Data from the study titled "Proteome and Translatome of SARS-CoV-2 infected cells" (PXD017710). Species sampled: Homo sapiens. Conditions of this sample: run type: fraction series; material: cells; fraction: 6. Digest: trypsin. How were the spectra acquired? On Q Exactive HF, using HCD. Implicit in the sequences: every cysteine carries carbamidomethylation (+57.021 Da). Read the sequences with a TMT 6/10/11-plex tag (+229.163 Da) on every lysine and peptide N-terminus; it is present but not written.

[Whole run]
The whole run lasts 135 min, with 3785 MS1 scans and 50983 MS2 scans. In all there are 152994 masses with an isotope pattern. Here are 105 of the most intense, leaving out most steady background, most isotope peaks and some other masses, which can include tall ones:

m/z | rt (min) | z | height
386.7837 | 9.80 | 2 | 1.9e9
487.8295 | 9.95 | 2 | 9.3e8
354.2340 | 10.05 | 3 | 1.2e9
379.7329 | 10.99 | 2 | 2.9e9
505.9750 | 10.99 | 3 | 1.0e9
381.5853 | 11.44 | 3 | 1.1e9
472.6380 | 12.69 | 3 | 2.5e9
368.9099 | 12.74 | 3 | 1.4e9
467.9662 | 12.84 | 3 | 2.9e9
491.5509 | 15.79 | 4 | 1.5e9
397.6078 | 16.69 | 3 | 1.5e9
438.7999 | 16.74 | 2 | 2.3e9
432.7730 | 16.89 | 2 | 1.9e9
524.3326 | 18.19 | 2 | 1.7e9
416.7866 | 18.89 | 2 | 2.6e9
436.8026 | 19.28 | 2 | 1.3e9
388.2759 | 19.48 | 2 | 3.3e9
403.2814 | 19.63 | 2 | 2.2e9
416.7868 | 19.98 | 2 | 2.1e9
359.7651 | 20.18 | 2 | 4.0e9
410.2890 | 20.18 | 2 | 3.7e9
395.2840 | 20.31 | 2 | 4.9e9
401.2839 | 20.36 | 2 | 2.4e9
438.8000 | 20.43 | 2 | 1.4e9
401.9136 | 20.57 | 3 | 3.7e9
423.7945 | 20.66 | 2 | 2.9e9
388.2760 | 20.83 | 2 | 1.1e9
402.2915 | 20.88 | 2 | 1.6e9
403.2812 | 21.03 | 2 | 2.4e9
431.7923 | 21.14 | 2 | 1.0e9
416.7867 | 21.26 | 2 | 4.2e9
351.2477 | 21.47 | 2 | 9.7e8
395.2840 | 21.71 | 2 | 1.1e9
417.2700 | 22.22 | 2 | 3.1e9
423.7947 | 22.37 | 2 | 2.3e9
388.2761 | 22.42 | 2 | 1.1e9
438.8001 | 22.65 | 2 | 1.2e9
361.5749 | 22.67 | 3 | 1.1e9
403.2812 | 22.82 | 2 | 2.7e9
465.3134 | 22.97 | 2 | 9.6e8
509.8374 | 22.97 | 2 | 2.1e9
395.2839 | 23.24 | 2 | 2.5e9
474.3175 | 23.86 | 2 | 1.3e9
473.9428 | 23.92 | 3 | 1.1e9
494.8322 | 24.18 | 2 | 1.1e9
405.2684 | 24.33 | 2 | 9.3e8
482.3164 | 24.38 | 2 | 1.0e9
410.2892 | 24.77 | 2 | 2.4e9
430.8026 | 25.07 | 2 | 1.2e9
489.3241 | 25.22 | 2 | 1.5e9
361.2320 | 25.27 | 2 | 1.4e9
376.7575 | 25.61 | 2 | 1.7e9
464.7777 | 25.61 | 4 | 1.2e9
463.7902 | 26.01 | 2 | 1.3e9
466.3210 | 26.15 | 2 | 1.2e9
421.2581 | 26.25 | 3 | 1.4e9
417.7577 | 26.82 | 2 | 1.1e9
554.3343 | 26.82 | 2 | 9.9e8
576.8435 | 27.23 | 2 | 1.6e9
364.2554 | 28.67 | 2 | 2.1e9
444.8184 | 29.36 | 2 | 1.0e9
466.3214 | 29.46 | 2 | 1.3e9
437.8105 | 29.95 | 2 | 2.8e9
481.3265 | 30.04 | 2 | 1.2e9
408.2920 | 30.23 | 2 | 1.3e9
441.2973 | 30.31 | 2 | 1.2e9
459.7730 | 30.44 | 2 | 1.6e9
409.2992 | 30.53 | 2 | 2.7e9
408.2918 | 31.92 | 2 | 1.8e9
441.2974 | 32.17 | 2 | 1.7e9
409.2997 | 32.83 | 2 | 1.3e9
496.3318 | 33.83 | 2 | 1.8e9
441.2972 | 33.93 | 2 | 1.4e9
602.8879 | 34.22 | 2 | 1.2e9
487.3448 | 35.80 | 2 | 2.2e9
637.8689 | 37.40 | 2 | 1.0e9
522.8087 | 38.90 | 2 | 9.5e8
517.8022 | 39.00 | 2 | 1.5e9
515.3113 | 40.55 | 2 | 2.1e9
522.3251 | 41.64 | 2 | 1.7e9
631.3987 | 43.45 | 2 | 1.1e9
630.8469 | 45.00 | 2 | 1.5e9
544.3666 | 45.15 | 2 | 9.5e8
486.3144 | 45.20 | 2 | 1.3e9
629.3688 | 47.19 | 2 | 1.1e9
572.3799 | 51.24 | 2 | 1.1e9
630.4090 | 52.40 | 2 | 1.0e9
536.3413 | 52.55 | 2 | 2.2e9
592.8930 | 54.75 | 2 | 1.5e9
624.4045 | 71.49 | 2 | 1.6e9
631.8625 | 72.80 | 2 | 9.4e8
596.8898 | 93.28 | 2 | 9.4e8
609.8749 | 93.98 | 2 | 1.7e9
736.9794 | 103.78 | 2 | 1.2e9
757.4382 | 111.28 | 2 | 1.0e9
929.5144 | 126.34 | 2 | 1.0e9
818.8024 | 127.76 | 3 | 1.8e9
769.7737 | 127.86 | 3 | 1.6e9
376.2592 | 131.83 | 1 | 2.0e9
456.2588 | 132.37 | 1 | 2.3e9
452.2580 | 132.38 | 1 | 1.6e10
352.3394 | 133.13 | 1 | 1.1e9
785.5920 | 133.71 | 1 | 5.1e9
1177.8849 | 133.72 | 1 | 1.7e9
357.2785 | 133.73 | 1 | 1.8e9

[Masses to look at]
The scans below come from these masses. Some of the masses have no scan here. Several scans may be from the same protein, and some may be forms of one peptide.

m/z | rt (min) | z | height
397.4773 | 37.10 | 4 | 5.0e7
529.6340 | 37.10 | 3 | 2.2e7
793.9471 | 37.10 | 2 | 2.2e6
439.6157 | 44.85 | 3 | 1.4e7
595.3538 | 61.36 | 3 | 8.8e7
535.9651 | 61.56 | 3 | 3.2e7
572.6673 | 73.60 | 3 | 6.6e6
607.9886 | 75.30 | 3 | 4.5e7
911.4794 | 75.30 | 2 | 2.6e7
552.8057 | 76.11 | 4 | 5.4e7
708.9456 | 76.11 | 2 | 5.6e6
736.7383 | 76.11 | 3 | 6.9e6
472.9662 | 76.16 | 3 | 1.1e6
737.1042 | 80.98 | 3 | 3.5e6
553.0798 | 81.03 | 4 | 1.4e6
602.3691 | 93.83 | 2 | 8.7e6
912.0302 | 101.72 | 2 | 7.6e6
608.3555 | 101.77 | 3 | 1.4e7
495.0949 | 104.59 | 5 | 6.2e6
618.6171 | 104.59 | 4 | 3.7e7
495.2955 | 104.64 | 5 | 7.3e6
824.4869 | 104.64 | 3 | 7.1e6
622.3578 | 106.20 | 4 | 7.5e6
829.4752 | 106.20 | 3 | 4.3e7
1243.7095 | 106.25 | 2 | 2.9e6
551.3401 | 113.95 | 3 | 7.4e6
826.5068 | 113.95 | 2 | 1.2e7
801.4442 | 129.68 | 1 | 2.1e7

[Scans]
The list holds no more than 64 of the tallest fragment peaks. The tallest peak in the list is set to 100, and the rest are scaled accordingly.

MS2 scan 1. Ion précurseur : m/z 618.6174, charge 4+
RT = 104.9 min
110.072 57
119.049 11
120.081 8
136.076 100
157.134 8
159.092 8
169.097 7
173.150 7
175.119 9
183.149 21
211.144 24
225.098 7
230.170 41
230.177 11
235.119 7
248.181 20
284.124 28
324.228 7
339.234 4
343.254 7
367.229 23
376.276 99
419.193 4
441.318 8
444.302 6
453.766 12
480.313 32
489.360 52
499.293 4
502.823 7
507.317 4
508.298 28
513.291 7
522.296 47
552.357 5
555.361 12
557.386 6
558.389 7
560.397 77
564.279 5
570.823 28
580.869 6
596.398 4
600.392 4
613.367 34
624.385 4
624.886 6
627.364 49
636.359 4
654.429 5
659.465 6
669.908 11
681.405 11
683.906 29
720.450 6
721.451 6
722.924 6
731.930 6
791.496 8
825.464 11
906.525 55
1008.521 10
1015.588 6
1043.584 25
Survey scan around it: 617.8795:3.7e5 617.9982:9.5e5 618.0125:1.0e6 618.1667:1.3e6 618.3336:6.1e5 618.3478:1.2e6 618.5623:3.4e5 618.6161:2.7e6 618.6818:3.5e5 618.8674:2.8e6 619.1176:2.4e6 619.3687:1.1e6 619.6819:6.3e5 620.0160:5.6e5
Peptide call: HLPTLDHPIIPADYVAIK
Confidence in the match: near certain, 99%
What each peak is: 110.072 H immonium; 136.076 Y immonium; 169.097 int(PA); 183.149 int(LP-CO); 211.144 int(LP); 230.170 whole tag; 235.119 int(HP); 284.124 int(PAD); 324.228 int(PII); 339.234 a1; 367.229 b1; 376.276 y1; 453.766 b6 2+; 480.313 b2; 489.360 y2; 513.291 b7-H2O 2+; 522.296 b7 2+; 560.397 y3; 564.279 int(PTLDH); 570.823 b8 2+; 627.364 b9 2+; 659.465 y4; 683.906 b10 2+; 791.496 b5; 825.464 b13 2+; 906.525 b6; 1015.588 a7; 1043.584 b7

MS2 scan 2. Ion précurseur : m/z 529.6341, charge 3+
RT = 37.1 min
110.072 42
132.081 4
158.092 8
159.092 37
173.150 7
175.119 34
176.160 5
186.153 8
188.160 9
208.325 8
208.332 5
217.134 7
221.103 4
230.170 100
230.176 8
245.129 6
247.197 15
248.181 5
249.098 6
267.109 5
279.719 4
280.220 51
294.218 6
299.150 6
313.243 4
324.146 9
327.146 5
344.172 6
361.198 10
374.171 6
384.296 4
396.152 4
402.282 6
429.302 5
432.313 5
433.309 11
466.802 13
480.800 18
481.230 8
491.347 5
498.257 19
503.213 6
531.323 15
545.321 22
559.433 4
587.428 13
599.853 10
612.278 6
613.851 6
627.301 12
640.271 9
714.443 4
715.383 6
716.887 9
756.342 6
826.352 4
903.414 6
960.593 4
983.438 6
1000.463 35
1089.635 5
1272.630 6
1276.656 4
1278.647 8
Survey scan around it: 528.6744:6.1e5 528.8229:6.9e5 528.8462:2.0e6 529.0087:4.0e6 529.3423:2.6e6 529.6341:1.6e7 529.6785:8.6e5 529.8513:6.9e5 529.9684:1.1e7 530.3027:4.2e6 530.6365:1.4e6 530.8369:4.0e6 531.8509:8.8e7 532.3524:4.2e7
Peptide call: KPFEEHWR
Confidence in the match: near certain, 99%
What each peak is: 110.072 H immonium; 158.092 y1-NH3; 159.092 W immonium; 175.119 y1; 217.134 int(PF-CO); 230.170 whole tag; 245.129 int(PF); 249.098 int(EH-H2O); 267.109 int(EH); 294.218 b1 2+; 324.146 int(HW); 344.172 y2-NH3; 361.198 y2; 374.171 int(PFE); 396.152 int(EEH); 480.800 b4 2+; 481.230 y3-NH3; 498.257 y3; 503.213 int(PFEE); 545.321 b5 2+; 559.433 a1; 587.428 b1; 613.851 b6 2+; 627.301 y4; 640.271 int(PFEEH); 756.342 y5; 826.352 int(PFEEHW); 903.414 y6; 960.593 b4; 983.438 y7-NH3; 1000.463 y7; 1089.635 b5

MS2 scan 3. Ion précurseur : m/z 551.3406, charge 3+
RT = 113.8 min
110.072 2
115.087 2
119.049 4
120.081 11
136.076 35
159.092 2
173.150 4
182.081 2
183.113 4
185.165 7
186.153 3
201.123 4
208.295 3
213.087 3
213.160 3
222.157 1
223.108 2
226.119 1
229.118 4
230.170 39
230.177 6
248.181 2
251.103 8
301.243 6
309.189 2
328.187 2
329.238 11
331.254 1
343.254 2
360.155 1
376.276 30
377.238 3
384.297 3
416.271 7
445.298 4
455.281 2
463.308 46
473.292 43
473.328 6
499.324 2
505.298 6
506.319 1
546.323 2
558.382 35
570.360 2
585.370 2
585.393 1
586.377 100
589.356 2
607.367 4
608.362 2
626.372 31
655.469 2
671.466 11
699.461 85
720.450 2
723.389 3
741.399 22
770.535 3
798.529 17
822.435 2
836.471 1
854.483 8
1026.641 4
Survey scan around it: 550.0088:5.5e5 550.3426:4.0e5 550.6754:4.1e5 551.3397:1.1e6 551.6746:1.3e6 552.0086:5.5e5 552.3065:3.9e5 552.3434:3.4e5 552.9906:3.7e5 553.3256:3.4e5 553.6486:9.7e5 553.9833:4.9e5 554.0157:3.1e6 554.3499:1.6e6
Peptide call: VSGLLVLDYSK
Confidence in the match: near certain, 99%
What each peak is: 136.076 Y immonium; 185.165 int(LV-CO); 201.123 int(LD-CO); 213.160 int(LV); 223.108 int(YS-CO); 229.118 int(LD); 230.170 whole tag; 251.103 int(YS); 301.243 a1; 328.187 int(VLD); 329.238 b1; 376.276 y1; 416.271 b2; 445.298 a3; 455.281 b3-H2O; 463.308 y2; 473.292 b3; 558.382 a4; 586.377 b4; 608.362 y3-H2O; 626.372 y3; 671.466 a5; 699.461 b5; 723.389 y4-H2O; 741.399 y4; 770.535 a6; 798.529 b6; 836.471 y5-H2O; 854.483 y5; 1026.641 b8

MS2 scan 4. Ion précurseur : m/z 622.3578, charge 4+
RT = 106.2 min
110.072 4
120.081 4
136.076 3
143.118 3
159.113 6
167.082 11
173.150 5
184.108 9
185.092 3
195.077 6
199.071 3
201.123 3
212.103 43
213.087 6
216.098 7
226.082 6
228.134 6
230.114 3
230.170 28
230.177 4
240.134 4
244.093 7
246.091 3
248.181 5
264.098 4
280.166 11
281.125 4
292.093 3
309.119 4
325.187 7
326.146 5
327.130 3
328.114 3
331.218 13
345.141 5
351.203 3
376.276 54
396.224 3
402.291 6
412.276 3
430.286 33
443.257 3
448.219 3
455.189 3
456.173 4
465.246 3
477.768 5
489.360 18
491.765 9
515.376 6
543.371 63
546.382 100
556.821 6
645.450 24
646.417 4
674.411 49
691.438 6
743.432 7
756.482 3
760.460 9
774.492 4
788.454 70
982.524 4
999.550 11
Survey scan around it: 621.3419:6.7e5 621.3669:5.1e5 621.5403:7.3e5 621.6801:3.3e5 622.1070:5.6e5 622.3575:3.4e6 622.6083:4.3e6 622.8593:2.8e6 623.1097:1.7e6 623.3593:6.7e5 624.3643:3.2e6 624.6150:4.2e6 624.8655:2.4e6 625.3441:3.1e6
Peptide call: TVLMNPNIASVQTNEVGLK
Confidence in the match: near certain, 99%
What each peak is: 184.108 int(NP-CO); 212.103 int(NP); 216.098 int(TN); 226.082 int(NE-H2O); 228.134 int(NI); 230.114 int(QT); 230.170 whole tag; 244.093 int(NE); 246.091 int(MN); 325.187 int(PNI); 326.146 int(NPN); 327.130 int(TNE-H2O); 331.218 b1; 345.141 int(TNE); 376.276 y1; 396.224 int(PNIA); 402.291 a2; 412.276 b2-H2O; 430.286 b2; 489.360 y2; 515.376 a3; 543.371 b3; 546.382 y3; 645.450 y4; 646.417 a4; 674.411 b4; 756.482 y5-H2O; 760.460 a5; 774.492 y5; 788.454 b5; 982.524 b7-NH3; 999.550 b7

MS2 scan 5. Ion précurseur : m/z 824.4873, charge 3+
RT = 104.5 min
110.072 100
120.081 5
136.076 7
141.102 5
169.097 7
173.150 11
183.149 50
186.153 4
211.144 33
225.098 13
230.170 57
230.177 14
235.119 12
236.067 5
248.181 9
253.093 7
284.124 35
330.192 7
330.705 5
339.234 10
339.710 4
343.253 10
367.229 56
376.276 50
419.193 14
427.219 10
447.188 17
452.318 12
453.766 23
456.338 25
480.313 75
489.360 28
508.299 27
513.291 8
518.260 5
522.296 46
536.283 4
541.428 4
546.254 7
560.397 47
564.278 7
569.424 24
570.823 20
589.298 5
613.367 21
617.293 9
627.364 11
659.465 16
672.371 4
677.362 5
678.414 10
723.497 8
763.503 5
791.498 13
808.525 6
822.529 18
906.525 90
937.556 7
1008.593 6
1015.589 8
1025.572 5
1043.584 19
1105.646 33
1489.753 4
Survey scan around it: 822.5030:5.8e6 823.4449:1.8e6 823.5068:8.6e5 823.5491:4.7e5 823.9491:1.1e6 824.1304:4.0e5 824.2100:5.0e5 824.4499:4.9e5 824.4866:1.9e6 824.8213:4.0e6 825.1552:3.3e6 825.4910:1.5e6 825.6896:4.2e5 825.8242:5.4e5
The same neutral mass as scan 1, in a different charge state and at about the same time. Shared peaks include that scan's b7, b7 2+, b8 2+, b9 2+, y1, y2, y3 and y4.
Peptide call: HLPTLDHPIIPADYVAIK
Confidence in the match: near certain, 99%
What each peak is: 110.072 H immonium; 136.076 Y immonium; 141.102 int(PA-CO); 169.097 int(PA); 183.149 int(LP-CO); 211.144 int(LP); 225.098 int(DH-CO); 230.170 whole tag; 235.119 int(HP); 253.093 int(DH); 284.124 int(PAD); 330.705 b4-H2O 2+; 339.234 a1; 339.710 b4 2+; 367.229 b1; 376.276 y1; 427.219 int(PTLD); 447.188 int(PADY); 452.318 a2; 453.766 b6 2+; 480.313 b2; 489.360 y2; 513.291 b7-H2O 2+; 522.296 b7 2+; 546.254 int(PADYV); 560.397 y3; 564.278 int(PTLDH); 570.823 b8 2+; 617.293 int(PADYVA); 627.364 b9 2+; 659.465 y4; 678.414 b4; 763.503 a5; 791.498 b5; 822.529 y5; 906.525 b6; 937.556 y6; 1008.593 y7; 1015.589 a7; 1025.572 b7-H2O; 1043.584 b7; 1105.646 y8

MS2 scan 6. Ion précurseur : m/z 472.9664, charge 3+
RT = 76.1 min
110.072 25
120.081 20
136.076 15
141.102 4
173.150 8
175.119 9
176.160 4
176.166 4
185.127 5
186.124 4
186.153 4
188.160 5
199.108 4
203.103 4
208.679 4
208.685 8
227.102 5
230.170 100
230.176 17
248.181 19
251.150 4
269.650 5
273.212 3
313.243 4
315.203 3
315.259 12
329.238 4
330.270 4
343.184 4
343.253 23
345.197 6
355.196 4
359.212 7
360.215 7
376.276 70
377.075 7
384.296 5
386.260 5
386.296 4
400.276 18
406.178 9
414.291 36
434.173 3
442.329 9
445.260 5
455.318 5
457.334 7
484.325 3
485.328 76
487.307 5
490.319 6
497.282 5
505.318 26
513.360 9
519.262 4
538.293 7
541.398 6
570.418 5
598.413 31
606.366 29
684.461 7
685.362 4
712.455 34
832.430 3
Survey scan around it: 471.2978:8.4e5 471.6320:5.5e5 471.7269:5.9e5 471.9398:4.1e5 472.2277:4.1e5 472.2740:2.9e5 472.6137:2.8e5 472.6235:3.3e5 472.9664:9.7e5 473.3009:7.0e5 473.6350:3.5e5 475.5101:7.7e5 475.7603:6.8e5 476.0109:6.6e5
Peptide call: LAALNVTEK
Confidence in the match: near certain, 99%
What each peak is: 185.127 int(AL); 230.170 whole tag; 315.259 a1; 343.253 b1; 376.276 y1; 386.296 a2; 414.291 b2; 457.334 a3; 485.328 b3; 487.307 y2-H2O; 505.318 y2; 570.418 a4; 598.413 b4; 606.366 y3; 684.461 a5; 712.455 b5

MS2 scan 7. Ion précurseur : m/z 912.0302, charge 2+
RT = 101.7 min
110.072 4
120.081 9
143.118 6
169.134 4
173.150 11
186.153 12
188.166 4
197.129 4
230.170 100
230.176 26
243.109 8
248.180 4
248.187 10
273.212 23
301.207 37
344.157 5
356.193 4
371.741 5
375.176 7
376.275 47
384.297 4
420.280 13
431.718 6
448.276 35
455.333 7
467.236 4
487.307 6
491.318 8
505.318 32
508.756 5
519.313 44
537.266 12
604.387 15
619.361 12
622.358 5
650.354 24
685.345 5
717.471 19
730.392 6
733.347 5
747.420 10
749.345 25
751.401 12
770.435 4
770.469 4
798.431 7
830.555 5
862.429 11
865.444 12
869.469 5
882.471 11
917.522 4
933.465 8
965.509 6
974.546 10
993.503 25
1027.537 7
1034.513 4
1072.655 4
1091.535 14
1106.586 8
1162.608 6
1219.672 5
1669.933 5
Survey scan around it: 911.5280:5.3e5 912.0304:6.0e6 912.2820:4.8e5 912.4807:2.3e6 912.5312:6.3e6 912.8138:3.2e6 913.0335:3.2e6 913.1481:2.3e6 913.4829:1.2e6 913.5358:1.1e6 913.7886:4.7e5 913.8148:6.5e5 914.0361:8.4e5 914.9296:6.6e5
Peptide call: AFAMTNQILVEK
Confidence in the match: near certain, 99%
What each peak is: 120.081 F immonium; 230.170 whole tag; 243.109 int(NQ); 273.212 a1; 301.207 b1; 344.157 int(TNQ); 356.193 int(NQI); 376.275 y1; 420.280 a2; 448.276 b2; 487.307 y2-H2O; 491.318 a3; 505.318 y2; 519.313 b3; 604.387 y3; 622.358 a4; 650.354 b4; 717.471 y4; 751.401 b5; 830.555 y5; 865.444 b6; 965.509 a7; 993.503 b7; 1072.655 y7; 1106.586 b8; 1219.672 b9

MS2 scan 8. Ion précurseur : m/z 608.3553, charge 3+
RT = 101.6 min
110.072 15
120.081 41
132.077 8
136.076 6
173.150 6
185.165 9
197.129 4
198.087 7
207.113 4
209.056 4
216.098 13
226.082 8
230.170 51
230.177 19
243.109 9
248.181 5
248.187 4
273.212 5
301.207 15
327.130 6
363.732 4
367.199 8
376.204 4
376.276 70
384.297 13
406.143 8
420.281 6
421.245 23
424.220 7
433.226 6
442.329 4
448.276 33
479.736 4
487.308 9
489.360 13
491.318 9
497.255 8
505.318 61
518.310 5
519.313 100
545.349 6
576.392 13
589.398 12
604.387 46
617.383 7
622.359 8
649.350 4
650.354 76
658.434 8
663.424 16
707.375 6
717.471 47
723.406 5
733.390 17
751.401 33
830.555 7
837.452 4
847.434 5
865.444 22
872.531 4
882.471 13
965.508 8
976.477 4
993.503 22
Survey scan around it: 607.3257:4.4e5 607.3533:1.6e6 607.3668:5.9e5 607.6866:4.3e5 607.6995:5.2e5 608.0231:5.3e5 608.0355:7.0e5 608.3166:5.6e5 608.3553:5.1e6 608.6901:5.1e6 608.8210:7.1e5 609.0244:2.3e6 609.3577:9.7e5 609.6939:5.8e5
The same neutral mass as scan 7, in a different charge state and at about the same time. The peaks in common include that scan's b5, b6, b7, y1, y2, y3, y4 and y5.
Peptide call: AFAMTNQILVEK
Confidence in the match: near certain, 99%
What each peak is: 120.081 F immonium; 198.087 int(TN-H2O); 216.098 int(TN); 230.170 whole tag; 243.109 int(NQ); 273.212 a1; 301.207 b1; 376.276 y1; 420.281 a2; 448.276 b2; 487.308 y2-H2O; 491.318 a3; 505.318 y2; 519.313 b3; 604.387 y3; 622.359 a4; 650.354 b4; 717.471 y4; 723.406 a5; 733.390 b5-H2O; 751.401 b5; 830.555 y5; 837.452 a6; 847.434 b6-H2O; 865.444 b6; 965.508 a7; 976.477 b7-NH3; 993.503 b7

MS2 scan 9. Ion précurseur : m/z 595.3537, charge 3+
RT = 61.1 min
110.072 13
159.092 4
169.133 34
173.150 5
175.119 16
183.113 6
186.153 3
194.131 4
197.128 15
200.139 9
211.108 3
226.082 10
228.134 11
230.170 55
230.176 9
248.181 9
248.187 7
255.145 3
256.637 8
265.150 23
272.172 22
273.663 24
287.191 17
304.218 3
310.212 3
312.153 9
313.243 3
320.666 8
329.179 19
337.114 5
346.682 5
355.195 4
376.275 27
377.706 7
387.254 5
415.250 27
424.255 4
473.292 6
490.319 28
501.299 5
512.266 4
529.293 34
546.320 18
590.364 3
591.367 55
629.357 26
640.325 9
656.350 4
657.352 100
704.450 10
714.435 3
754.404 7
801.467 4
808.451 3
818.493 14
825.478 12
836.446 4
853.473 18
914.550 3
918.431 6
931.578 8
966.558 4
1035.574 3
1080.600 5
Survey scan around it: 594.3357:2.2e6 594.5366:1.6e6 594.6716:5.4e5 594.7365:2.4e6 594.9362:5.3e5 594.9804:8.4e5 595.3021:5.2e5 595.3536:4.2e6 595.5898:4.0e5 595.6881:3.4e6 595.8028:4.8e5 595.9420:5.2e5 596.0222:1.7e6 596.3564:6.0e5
Peptide call: GQNQPVLNITNK
Confidence in the match: near certain, 99%
What each peak is: 169.133 int(PV-CO); 197.128 int(PV); 200.139 int(LN-CO); 228.134 int(LN); 230.170 whole tag; 287.191 b1; 310.212 int(PVL); 329.179 int(NIT); 376.275 y1; 387.254 a2; 415.250 b2; 424.255 int(PVLN); 473.292 y2-NH3; 490.319 y2; 501.299 a3; 512.266 b3-NH3; 529.293 b3; 591.367 y3; 629.357 a4; 640.325 b4-NH3; 657.352 b4; 704.450 y4; 754.404 b5; 801.467 y5-NH3; 818.493 y5; 825.478 a6; 836.446 b6-NH3; 853.473 b6; 914.550 y6-NH3; 931.578 y6; 966.558 b7; 1080.600 b8

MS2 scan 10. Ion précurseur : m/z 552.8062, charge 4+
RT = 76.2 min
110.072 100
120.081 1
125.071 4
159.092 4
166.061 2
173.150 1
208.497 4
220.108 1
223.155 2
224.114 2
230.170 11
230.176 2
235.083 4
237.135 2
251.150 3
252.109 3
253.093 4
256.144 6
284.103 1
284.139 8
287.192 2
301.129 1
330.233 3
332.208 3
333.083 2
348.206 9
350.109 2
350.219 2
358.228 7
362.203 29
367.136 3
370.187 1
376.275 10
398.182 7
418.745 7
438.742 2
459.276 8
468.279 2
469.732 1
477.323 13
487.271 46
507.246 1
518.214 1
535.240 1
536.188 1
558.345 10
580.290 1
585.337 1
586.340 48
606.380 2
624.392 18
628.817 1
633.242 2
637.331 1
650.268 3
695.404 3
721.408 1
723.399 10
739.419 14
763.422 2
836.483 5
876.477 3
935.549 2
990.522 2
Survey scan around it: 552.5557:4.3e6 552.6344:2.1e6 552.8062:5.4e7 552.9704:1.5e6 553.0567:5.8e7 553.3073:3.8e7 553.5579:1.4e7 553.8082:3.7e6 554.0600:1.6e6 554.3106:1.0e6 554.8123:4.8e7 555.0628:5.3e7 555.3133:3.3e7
Peptide call: GAEVHLVPWNHDFTK
Confidence in the match: near certain, 99%
What each peak is: 110.072 H immonium; 120.081 F immonium; 159.092 W immonium; 223.155 int(HL-CO); 224.114 int(NH-CO); 230.170 whole tag; 237.135 int(VH); 251.150 int(HL); 252.109 int(NH); 253.093 int(HD); 256.144 int(PW-CO); 284.139 int(PW); 287.192 b1; 301.129 int(WN); 330.233 a2; 350.219 int(VHL); 358.228 b2; 362.203 b5 2+; 367.136 int(NHD); 376.275 y1; 398.182 int(PWN); 418.745 b6 2+; 438.742 y5 2+; 459.276 a3; 468.279 b7 2+; 477.323 y2; 487.271 b3; 535.240 int(PWNH); 558.345 a4; 580.290 y7-NH3 2+; 586.340 b4; 606.380 y3-H2O; 624.392 y3; 628.817 y8-NH3 2+; 637.331 y8 2+; 650.268 int(PWNHD); 695.404 a5; 721.408 y4-H2O; 723.399 b5; 739.419 y4; 836.483 b6; 876.477 y5; 935.549 b7; 990.522 y6

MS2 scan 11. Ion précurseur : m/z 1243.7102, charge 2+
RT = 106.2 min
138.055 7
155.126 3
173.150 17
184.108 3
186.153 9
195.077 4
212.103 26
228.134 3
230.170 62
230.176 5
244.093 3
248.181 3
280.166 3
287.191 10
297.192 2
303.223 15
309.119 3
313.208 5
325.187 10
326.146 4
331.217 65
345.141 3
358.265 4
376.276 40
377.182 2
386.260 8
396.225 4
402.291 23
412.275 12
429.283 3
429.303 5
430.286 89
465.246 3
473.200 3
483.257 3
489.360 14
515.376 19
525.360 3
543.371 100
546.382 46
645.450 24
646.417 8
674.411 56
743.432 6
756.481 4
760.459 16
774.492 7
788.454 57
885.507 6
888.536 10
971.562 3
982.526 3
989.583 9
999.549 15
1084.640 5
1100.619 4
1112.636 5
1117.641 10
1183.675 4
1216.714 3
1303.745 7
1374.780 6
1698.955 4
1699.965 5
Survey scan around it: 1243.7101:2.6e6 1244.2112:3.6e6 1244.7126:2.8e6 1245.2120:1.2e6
Same neutral mass as scan 4, at another charge and at about the same time. Recurring here: scan 4's b4, b5, b7, y1, y2, y3, y4 and y5.
Peptide call: TVLMNPNIASVQTNEVGLK
Confidence in the match: near certain, 99%
What each peak is: 184.108 int(NP-CO); 212.103 int(NP); 228.134 int(NI); 230.170 whole tag; 244.093 int(NE); 303.223 a1; 325.187 int(PNI); 326.146 int(NPN); 331.217 b1; 345.141 int(TNE); 358.265 y1-H2O; 376.276 y1; 396.225 int(PNIA); 402.291 a2; 412.275 b2-H2O; 430.286 b2; 473.200 int(QTNE); 483.257 int(PNIAS); 489.360 y2; 515.376 a3; 525.360 b3-H2O; 543.371 b3; 546.382 y3; 645.450 y4; 646.417 a4; 674.411 b4; 756.481 y5-H2O; 760.459 a5; 774.492 y5; 788.454 b5; 885.507 b6; 888.536 y6; 971.562 a7; 982.526 b7-NH3; 989.583 y7; 999.549 b7; 1084.640 a8; 1100.619 y8-NH3; 1112.636 b8; 1117.641 y8; 1183.675 b9; 1216.714 y9; 1303.745 y10; 1374.780 y11; 1698.955 y14; 1699.965 y14 isotope

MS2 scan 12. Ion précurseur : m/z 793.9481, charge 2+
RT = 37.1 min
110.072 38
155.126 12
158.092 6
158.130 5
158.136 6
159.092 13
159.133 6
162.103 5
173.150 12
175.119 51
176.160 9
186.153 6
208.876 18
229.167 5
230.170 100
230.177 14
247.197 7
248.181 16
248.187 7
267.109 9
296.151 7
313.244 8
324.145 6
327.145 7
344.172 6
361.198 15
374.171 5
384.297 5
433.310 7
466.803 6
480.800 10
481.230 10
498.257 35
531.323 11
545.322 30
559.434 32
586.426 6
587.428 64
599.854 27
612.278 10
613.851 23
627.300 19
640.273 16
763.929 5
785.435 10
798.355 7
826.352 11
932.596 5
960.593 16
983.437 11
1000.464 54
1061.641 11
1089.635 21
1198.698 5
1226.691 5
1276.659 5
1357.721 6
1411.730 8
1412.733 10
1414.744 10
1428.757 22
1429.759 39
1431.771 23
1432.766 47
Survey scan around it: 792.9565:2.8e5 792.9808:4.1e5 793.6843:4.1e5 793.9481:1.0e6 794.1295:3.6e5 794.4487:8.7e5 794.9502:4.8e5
The same neutral mass as scan 2, at another charge and at about the same time. Shared peaks include scan 2's b5, b5 2+, b6 2+, y1, y2, y3, y4 and y7.
Peptide call: KPFEEHWR
Confidence in the match: near certain, 99%
What each peak is: 110.072 H immonium; 158.092 y1-NH3; 159.092 W immonium; 175.119 y1; 230.170 whole tag; 267.109 int(EH); 296.151 int(HW-CO); 324.145 int(HW); 344.172 y2-NH3; 361.198 y2; 374.171 int(PFE); 480.800 b4 2+; 481.230 y3-NH3; 498.257 y3; 545.322 b5 2+; 559.434 a1; 587.428 b1; 613.851 b6 2+; 627.300 y4; 640.273 int(PFEEH); 785.435 prec-NH3 2+; 826.352 int(PFEEHW); 932.596 a4; 960.593 b4; 983.437 y7-NH3; 1000.464 y7; 1061.641 a5; 1089.635 b5; 1198.698 a6; 1226.691 b6

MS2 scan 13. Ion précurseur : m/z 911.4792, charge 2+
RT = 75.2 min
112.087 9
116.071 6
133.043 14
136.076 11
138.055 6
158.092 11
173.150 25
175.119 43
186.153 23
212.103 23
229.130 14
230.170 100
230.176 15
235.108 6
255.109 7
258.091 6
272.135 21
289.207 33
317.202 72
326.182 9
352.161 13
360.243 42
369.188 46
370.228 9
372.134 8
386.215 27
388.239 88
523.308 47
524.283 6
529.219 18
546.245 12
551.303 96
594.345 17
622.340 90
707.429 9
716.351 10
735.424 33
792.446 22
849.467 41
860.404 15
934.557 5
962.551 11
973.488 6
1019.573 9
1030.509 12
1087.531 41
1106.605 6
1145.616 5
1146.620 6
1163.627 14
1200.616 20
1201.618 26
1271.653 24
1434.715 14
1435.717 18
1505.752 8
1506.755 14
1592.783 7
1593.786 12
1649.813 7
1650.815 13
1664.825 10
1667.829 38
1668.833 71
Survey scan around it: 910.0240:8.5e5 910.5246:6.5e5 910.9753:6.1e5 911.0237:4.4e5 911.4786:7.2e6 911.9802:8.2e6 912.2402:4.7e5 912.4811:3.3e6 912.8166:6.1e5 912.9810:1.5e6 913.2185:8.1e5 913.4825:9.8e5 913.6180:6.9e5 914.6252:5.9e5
Peptide call: SAYALGGLGSGICPNR
Confidence in the match: near certain, 99%
What each peak is: 112.087 R-NH3 immonium; 133.043 C(cam) immonium; 136.076 Y immonium; 158.092 y1-NH3; 175.119 y1; 212.103 int(PN); 230.170 whole tag; 235.108 int(AY); 258.091 int(CP); 272.135 y2-NH3; 289.207 a1; 317.202 b1; 360.243 a2; 369.188 y3-NH3; 370.228 b2-H2O; 372.134 int(CPN); 386.215 y3; 388.239 b2; 523.308 a3; 529.219 y4-NH3; 546.245 y4; 551.303 b3; 594.345 a4; 622.340 b4; 707.429 a5; 716.351 y6; 735.424 b5; 792.446 b6; 849.467 b7; 860.404 y8; 934.557 a8; 962.551 b8; 973.488 y9; 1019.573 b9; 1030.509 y10; 1087.531 y11; 1106.605 b10; 1145.616 b11-H2O; 1146.620 b11-H2O isotope; 1163.627 b11; 1200.616 y12; 1201.618 y12 isotope; 1271.653 y13; 1434.715 y14; 1435.717 y14 isotope; 1505.752 y15; 1506.755 y15 isotope

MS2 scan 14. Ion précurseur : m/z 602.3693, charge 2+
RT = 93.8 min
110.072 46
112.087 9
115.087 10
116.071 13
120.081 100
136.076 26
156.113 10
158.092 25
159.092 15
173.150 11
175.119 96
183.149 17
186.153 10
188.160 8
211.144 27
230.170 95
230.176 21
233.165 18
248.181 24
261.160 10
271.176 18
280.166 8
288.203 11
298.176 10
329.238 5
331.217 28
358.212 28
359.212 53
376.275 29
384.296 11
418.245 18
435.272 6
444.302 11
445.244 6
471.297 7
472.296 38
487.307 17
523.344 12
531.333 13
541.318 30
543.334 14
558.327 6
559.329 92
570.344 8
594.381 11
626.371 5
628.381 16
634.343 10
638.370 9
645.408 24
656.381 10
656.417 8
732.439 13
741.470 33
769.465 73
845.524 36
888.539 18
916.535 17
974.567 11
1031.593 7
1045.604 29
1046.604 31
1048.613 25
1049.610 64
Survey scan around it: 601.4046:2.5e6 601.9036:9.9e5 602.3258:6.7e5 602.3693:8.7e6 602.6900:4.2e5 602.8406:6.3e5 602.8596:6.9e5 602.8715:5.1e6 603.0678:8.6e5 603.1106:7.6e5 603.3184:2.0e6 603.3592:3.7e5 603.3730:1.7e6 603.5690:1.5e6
Peptide call: ELSPLFLR
Confidence in the match: near certain, 99%
What each peak is: 112.087 R-NH3 immonium; 120.081 F immonium; 158.092 y1-NH3; 175.119 y1; 183.149 int(PL-CO); 211.144 int(PL); 230.170 whole tag; 233.165 int(LF-CO); 261.160 int(LF); 271.176 y2-NH3; 280.166 int(LSP-H2O); 288.203 y2; 298.176 int(LSP); 331.217 a1; 358.212 y6-NH3 2+; 359.212 b1; 418.245 y3-NH3; 435.272 y3; 444.302 a2; 445.244 int(SPLF); 471.297 int(PLFL); 472.296 b2; 531.333 a3; 541.318 b3-H2O; 559.329 b3; 628.381 y5-NH3; 638.370 b4-H2O; 645.408 y5; 656.381 b4; 732.439 y6; 741.470 a5; 769.465 b5; 845.524 y7; 888.539 a6; 916.535 b6

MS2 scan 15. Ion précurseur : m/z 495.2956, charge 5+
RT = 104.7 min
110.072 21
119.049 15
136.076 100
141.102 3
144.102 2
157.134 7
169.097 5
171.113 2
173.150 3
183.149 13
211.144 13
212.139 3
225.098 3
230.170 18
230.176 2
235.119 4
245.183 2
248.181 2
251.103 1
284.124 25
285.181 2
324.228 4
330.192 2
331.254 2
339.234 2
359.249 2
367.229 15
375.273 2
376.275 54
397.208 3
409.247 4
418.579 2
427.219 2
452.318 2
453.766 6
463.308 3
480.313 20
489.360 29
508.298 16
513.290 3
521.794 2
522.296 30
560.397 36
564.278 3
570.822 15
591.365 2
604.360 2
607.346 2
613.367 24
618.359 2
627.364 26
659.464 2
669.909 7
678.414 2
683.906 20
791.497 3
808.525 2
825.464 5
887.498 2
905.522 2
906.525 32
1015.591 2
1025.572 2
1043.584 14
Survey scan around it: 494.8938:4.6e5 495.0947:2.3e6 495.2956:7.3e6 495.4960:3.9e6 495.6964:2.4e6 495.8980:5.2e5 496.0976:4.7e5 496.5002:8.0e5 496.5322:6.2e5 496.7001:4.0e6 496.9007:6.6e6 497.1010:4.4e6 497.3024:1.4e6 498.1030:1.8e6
Peptide call: HLPTLDHPIIPADYVAIK with an M+1 precursor
Confidence in the match: near certain, 99%
What each peak is: 110.072 H immonium; 136.076 Y immonium; 141.102 int(PA-CO); 169.097 int(PA); 171.113 int(VA); 183.149 int(LP-CO); 211.144 int(LP); 230.170 whole tag; 235.119 int(HP); 245.183 y2 2+; 284.124 int(PAD); 324.228 int(PII); 339.234 a1; 359.249 y1-NH3; 367.229 b1; 376.275 y1; 397.208 int(IPAD); 418.579 b9 3+; 427.219 int(PTLD); 452.318 a2; 453.766 b6 2+; 480.313 b2; 489.360 y2; 513.290 b7-H2O 2+; 522.296 b7 2+; 560.397 y3; 564.278 int(PTLDH); 570.822 b8 2+; 607.346 int(PIIPAD); 618.359 b9-H2O 2+; 627.364 b9 2+; 659.464 y4; 678.414 b4; 683.906 b10 2+; 791.497 b5; 825.464 b13 2+; 906.525 b6; 1015.591 a7; 1025.572 b7-H2O; 1043.584 b7

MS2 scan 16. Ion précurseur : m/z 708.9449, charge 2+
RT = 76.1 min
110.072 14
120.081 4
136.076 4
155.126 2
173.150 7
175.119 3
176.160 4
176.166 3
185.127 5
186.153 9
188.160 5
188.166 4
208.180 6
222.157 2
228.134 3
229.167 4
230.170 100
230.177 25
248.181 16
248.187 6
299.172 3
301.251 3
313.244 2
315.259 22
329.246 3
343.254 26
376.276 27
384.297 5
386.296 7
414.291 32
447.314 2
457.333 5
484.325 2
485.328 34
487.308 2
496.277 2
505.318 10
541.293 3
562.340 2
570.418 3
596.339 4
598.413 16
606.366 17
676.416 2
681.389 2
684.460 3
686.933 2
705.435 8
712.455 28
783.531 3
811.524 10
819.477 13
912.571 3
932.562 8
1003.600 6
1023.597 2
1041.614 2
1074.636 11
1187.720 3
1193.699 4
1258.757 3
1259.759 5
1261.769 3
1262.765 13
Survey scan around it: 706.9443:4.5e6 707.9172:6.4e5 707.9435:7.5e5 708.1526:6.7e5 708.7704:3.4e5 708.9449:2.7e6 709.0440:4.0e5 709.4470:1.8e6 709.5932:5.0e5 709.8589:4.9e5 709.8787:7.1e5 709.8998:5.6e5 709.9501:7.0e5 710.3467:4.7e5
Same neutral mass as scan 6, in a different charge state and at about the same time. Shared peaks include scan 6's b1, b2, b3, b4, b5, y1, y2 and y3.
Peptide call: LAALNVTEK
Confidence in the match: near certain, 99%
What each peak is: 185.127 int(AL); 228.134 int(LN); 230.170 whole tag; 299.172 int(ALN); 315.259 a1; 343.254 b1; 376.276 y1; 386.296 a2; 414.291 b2; 457.333 a3; 485.328 b3; 487.308 y2-H2O; 505.318 y2; 570.418 a4; 598.413 b4; 606.366 y3; 684.460 a5; 705.435 y4; 712.455 b5; 783.531 a6; 811.524 b6; 819.477 y5; 912.571 b7; 932.562 y6; 1003.600 y7; 1023.597 b8-H2O; 1041.614 b8; 1074.636 y8

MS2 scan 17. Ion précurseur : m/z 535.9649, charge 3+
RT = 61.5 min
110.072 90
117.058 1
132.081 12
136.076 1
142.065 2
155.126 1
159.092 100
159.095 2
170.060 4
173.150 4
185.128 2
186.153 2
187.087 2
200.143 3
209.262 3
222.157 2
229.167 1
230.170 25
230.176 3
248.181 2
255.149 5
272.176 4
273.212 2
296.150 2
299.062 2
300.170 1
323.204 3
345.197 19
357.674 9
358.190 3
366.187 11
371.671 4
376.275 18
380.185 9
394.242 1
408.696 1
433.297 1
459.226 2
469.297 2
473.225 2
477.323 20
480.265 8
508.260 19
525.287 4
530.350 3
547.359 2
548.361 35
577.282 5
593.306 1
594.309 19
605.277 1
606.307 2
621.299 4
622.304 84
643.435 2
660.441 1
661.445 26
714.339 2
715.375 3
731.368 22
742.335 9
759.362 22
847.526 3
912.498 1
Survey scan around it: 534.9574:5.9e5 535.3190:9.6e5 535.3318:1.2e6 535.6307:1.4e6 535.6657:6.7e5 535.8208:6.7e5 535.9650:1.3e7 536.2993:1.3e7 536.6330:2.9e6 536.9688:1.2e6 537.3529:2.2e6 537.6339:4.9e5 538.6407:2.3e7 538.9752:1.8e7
Peptide call: DYNHWLATK
Confidence in the match: near certain, 99%
What each peak is: 110.072 H immonium; 136.076 Y immonium; 159.092 W immonium; 185.128 int(LA); 230.170 whole tag; 272.176 int(WL-CO); 300.170 int(WL); 345.197 b1; 371.671 b4-NH3 2+; 376.275 y1; 380.185 b4 2+; 473.225 b5 2+; 477.323 y2; 480.265 a2; 508.260 b2; 530.350 y3-H2O; 548.361 y3; 594.309 a3; 605.277 b3-NH3; 622.304 b3; 643.435 y4-H2O; 661.445 y4; 731.368 a4; 742.335 b4-NH3; 759.362 b4; 847.526 y5

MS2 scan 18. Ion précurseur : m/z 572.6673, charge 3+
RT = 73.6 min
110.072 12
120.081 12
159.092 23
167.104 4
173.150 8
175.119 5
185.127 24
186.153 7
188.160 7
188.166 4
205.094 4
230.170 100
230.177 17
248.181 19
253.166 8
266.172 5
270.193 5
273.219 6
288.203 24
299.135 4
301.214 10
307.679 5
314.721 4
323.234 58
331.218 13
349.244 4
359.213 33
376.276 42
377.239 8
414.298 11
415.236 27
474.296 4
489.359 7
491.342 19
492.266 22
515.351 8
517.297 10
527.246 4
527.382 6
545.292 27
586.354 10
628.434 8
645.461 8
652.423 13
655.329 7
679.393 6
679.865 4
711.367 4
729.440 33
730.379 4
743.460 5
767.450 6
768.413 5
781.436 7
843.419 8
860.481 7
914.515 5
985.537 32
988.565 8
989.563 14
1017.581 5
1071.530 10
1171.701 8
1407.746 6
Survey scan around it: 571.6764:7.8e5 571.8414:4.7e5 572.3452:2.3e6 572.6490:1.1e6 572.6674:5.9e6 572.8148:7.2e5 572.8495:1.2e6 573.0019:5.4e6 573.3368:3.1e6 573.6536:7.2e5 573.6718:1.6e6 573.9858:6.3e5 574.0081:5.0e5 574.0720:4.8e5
Peptide call: EWPSNLDLRK
Confidence in the match: near certain, 99%
What each peak is: 159.092 W immonium; 230.170 whole tag; 299.135 int(PSN); 314.721 y3-NH3 2+; 323.234 y3 2+; 331.218 a1; 359.213 b1; 376.276 y1; 515.351 y2-NH3; 517.297 a2; 527.246 int(PSNLD); 545.292 b2; 586.354 y8 2+; 628.434 y3-NH3; 645.461 y3; 679.393 y9 2+; 711.367 b4-H2O; 743.460 y4-NH3; 843.419 b5; 1071.530 b7; 1171.701 y8

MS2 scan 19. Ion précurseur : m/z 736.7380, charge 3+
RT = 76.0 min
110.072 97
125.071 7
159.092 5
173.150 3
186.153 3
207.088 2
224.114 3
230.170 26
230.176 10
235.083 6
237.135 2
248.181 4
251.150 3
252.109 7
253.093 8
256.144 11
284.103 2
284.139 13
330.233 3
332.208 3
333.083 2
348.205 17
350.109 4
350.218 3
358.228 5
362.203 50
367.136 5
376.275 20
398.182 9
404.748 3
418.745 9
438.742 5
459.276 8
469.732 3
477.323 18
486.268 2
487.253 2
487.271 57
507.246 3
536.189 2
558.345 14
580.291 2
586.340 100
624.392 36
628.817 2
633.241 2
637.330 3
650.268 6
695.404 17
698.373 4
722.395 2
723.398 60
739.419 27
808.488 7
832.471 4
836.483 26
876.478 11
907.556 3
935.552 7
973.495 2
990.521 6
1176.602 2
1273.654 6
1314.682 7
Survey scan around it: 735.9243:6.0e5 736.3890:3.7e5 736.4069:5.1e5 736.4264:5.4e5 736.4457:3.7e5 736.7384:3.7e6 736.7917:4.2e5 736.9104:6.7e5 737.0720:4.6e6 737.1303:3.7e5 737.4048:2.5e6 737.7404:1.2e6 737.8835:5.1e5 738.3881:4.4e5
The same neutral mass as scan 10, in a different charge state and at about the same time. Recurring here: that scan's y1, y2, y3, y4, y5, y5 2+, y6 and y8 2+.
Peptide call: GAEVHLVPWNHDFTK
Confidence in the match: near certain, 99%
What each peak is: 110.072 H immonium; 159.092 W immonium; 224.114 int(NH-CO); 230.170 whole tag; 237.135 int(VH); 251.150 int(HL); 252.109 int(NH); 253.093 int(HD); 256.144 int(PW-CO); 284.139 int(PW); 330.233 a2; 350.218 int(VHL); 358.228 b2; 362.203 b5 2+; 367.136 int(NHD); 376.275 y1; 398.182 int(PWN); 418.745 b6 2+; 438.742 y5 2+; 459.276 a3; 477.323 y2; 487.253 y6-NH3 2+; 487.271 b3; 558.345 a4; 580.291 y7-NH3 2+; 586.340 b4; 624.392 y3; 628.817 y8-NH3 2+; 637.330 y8 2+; 650.268 int(PWNHD); 695.404 a5; 722.395 y4-NH3; 723.398 b5; 739.419 y4; 808.488 a6; 836.483 b6; 876.478 y5; 907.556 a7; 935.552 b7; 973.495 y6-NH3; 990.521 y6; 1176.602 y7; 1273.654 y8

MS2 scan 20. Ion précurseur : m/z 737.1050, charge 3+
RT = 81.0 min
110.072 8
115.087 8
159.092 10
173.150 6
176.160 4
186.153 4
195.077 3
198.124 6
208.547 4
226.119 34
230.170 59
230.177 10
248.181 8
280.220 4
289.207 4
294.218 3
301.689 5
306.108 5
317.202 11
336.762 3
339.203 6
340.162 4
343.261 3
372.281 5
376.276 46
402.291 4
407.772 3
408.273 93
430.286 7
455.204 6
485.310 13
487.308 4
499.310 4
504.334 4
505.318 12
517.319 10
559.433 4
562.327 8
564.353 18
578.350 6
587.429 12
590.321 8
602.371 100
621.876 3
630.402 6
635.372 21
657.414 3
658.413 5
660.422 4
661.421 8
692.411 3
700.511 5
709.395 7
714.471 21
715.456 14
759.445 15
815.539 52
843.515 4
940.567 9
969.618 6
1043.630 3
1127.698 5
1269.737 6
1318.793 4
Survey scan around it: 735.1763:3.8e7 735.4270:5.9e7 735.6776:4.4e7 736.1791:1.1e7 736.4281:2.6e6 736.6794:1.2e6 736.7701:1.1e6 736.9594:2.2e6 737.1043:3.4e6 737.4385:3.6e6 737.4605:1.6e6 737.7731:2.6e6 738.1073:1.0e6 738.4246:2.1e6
Peptide call: KLDPGWNPQIPEK
Confidence in the match: near certain, 99%
What each peak is: 159.092 W immonium; 198.124 int(PQ-CO); 226.119 int(PQ); 230.170 whole tag; 294.218 b1 2+; 301.689 y3 2+; 339.203 int(PQI); 340.162 int(NPQ); 376.276 y1; 408.273 b3 2+; 455.204 int(PGWN); 485.310 b5 2+; 487.308 y2-H2O; 505.318 y2; 559.433 a1; 578.350 b6 2+; 587.429 b1; 602.371 y3; 635.372 b7 2+; 700.511 b2; 715.456 y4; 815.539 b3; 843.515 y5; 940.567 y6; 969.618 b5; 1269.737 b7

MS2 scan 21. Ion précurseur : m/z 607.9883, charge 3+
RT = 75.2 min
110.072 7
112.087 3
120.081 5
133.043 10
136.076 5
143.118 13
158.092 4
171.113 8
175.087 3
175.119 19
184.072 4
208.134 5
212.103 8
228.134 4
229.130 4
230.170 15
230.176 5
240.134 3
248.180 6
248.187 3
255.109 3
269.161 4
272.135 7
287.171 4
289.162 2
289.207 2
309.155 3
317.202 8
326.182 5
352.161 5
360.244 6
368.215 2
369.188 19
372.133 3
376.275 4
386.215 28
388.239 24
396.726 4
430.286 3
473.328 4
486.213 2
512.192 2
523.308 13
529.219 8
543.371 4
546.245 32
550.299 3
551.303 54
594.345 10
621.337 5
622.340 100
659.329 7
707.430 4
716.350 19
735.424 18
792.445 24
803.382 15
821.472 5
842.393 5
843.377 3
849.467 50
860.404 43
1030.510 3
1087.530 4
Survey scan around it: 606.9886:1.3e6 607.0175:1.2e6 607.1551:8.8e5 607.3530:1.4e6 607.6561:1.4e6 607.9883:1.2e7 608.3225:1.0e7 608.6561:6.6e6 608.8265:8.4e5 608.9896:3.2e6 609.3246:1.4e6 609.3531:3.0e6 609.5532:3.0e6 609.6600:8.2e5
Same neutral mass as scan 13, at another charge and at about the same time. Shared peaks include scan 13's b7, y1, y3, y4, y6, y8, y10 and y11.
Peptide call: SAYALGGLGSGICPNR
Confidence in the match: near certain, 99%
What each peak is: 112.087 R-NH3 immonium; 133.043 C(cam) immonium; 136.076 Y immonium; 143.118 int(LG-CO); 158.092 y1-NH3; 171.113 int(LG); 175.119 y1; 212.103 int(PN); 228.134 int(LGG); 230.170 whole tag; 272.135 y2-NH3; 289.162 y2; 289.207 a1; 317.202 b1; 360.244 a2; 369.188 y3-NH3; 372.133 int(CPN); 386.215 y3; 388.239 b2; 523.308 a3; 529.219 y4-NH3; 546.245 y4; 551.303 b3; 594.345 a4; 622.340 b4; 659.329 y5; 707.430 a5; 716.350 y6; 735.424 b5; 792.445 b6; 803.382 y7; 821.472 a7; 842.393 y8-H2O; 843.377 y8-NH3; 849.467 b7; 860.404 y8; 1030.510 y10; 1087.530 y11

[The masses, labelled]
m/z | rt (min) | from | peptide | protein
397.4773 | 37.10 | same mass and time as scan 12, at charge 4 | KPFEEHWR | SDHA
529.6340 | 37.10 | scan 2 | KPFEEHWR | SDHA
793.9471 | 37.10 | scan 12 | KPFEEHWR | SDHA
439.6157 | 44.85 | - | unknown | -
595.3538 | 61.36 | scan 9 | GQNQPVLNITNK | CPS1
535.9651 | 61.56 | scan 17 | DYNHWLATK | CPS1
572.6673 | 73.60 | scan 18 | EWPSNLDLRK | CPS1
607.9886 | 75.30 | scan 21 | SAYALGGLGSGICPNR | CPS1
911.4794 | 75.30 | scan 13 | SAYALGGLGSGICPNR | CPS1
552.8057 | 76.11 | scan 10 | GAEVHLVPWNHDFTK | CPS1
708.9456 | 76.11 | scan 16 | LAALNVTEK | UTP20
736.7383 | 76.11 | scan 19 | GAEVHLVPWNHDFTK | CPS1
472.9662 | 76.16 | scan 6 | LAALNVTEK | UTP20
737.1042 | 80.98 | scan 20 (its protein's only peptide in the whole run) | KLDPGWNPQIPEK | ACBD6 (rests on one peptide)
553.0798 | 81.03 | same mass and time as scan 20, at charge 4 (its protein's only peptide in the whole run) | KLDPGWNPQIPEK | ACBD6 (rests on one peptide)
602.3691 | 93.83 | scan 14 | ELSPLFLR | UTP20
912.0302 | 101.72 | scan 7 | AFAMTNQILVEK | CPS1
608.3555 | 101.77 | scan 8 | AFAMTNQILVEK | CPS1
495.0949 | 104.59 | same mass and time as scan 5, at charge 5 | HLPTLDHPIIPADYVAIK | CPS1
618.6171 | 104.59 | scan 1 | HLPTLDHPIIPADYVAIK | CPS1
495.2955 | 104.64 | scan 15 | HLPTLDHPIIPADYVAIK with an M+1 precursor | CPS1
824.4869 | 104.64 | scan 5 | HLPTLDHPIIPADYVAIK | CPS1
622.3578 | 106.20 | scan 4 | TVLMNPNIASVQTNEVGLK | CPS1
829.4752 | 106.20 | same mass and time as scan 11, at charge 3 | TVLMNPNIASVQTNEVGLK | CPS1
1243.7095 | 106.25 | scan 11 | TVLMNPNIASVQTNEVGLK | CPS1
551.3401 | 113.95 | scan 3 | VSGLLVLDYSK | CPS1
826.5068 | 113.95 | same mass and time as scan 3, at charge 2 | VSGLLVLDYSK | CPS1
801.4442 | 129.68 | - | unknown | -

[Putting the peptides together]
- Scans 1, 3, 4, 5, 7, 8, 9, 10, 11, 13, 15, 17, 18, 19 and 21: 9 peptides of Carbamoyl-phosphate synthase [ammonia], mitochondrial (CPS1, P31327). These scans cover residues 128-147, 239-253, 317-328, 459-477, 588-603, 613-624, 832-841 and 1292-1309 of its 1500 residues.
- Scans 6, 14 and 16: 2 peptides of Small subunit processome component 20 homolog (UTP20, O75691). These scans cover residues 841-848 and 1504-1512 of its 2785 residues.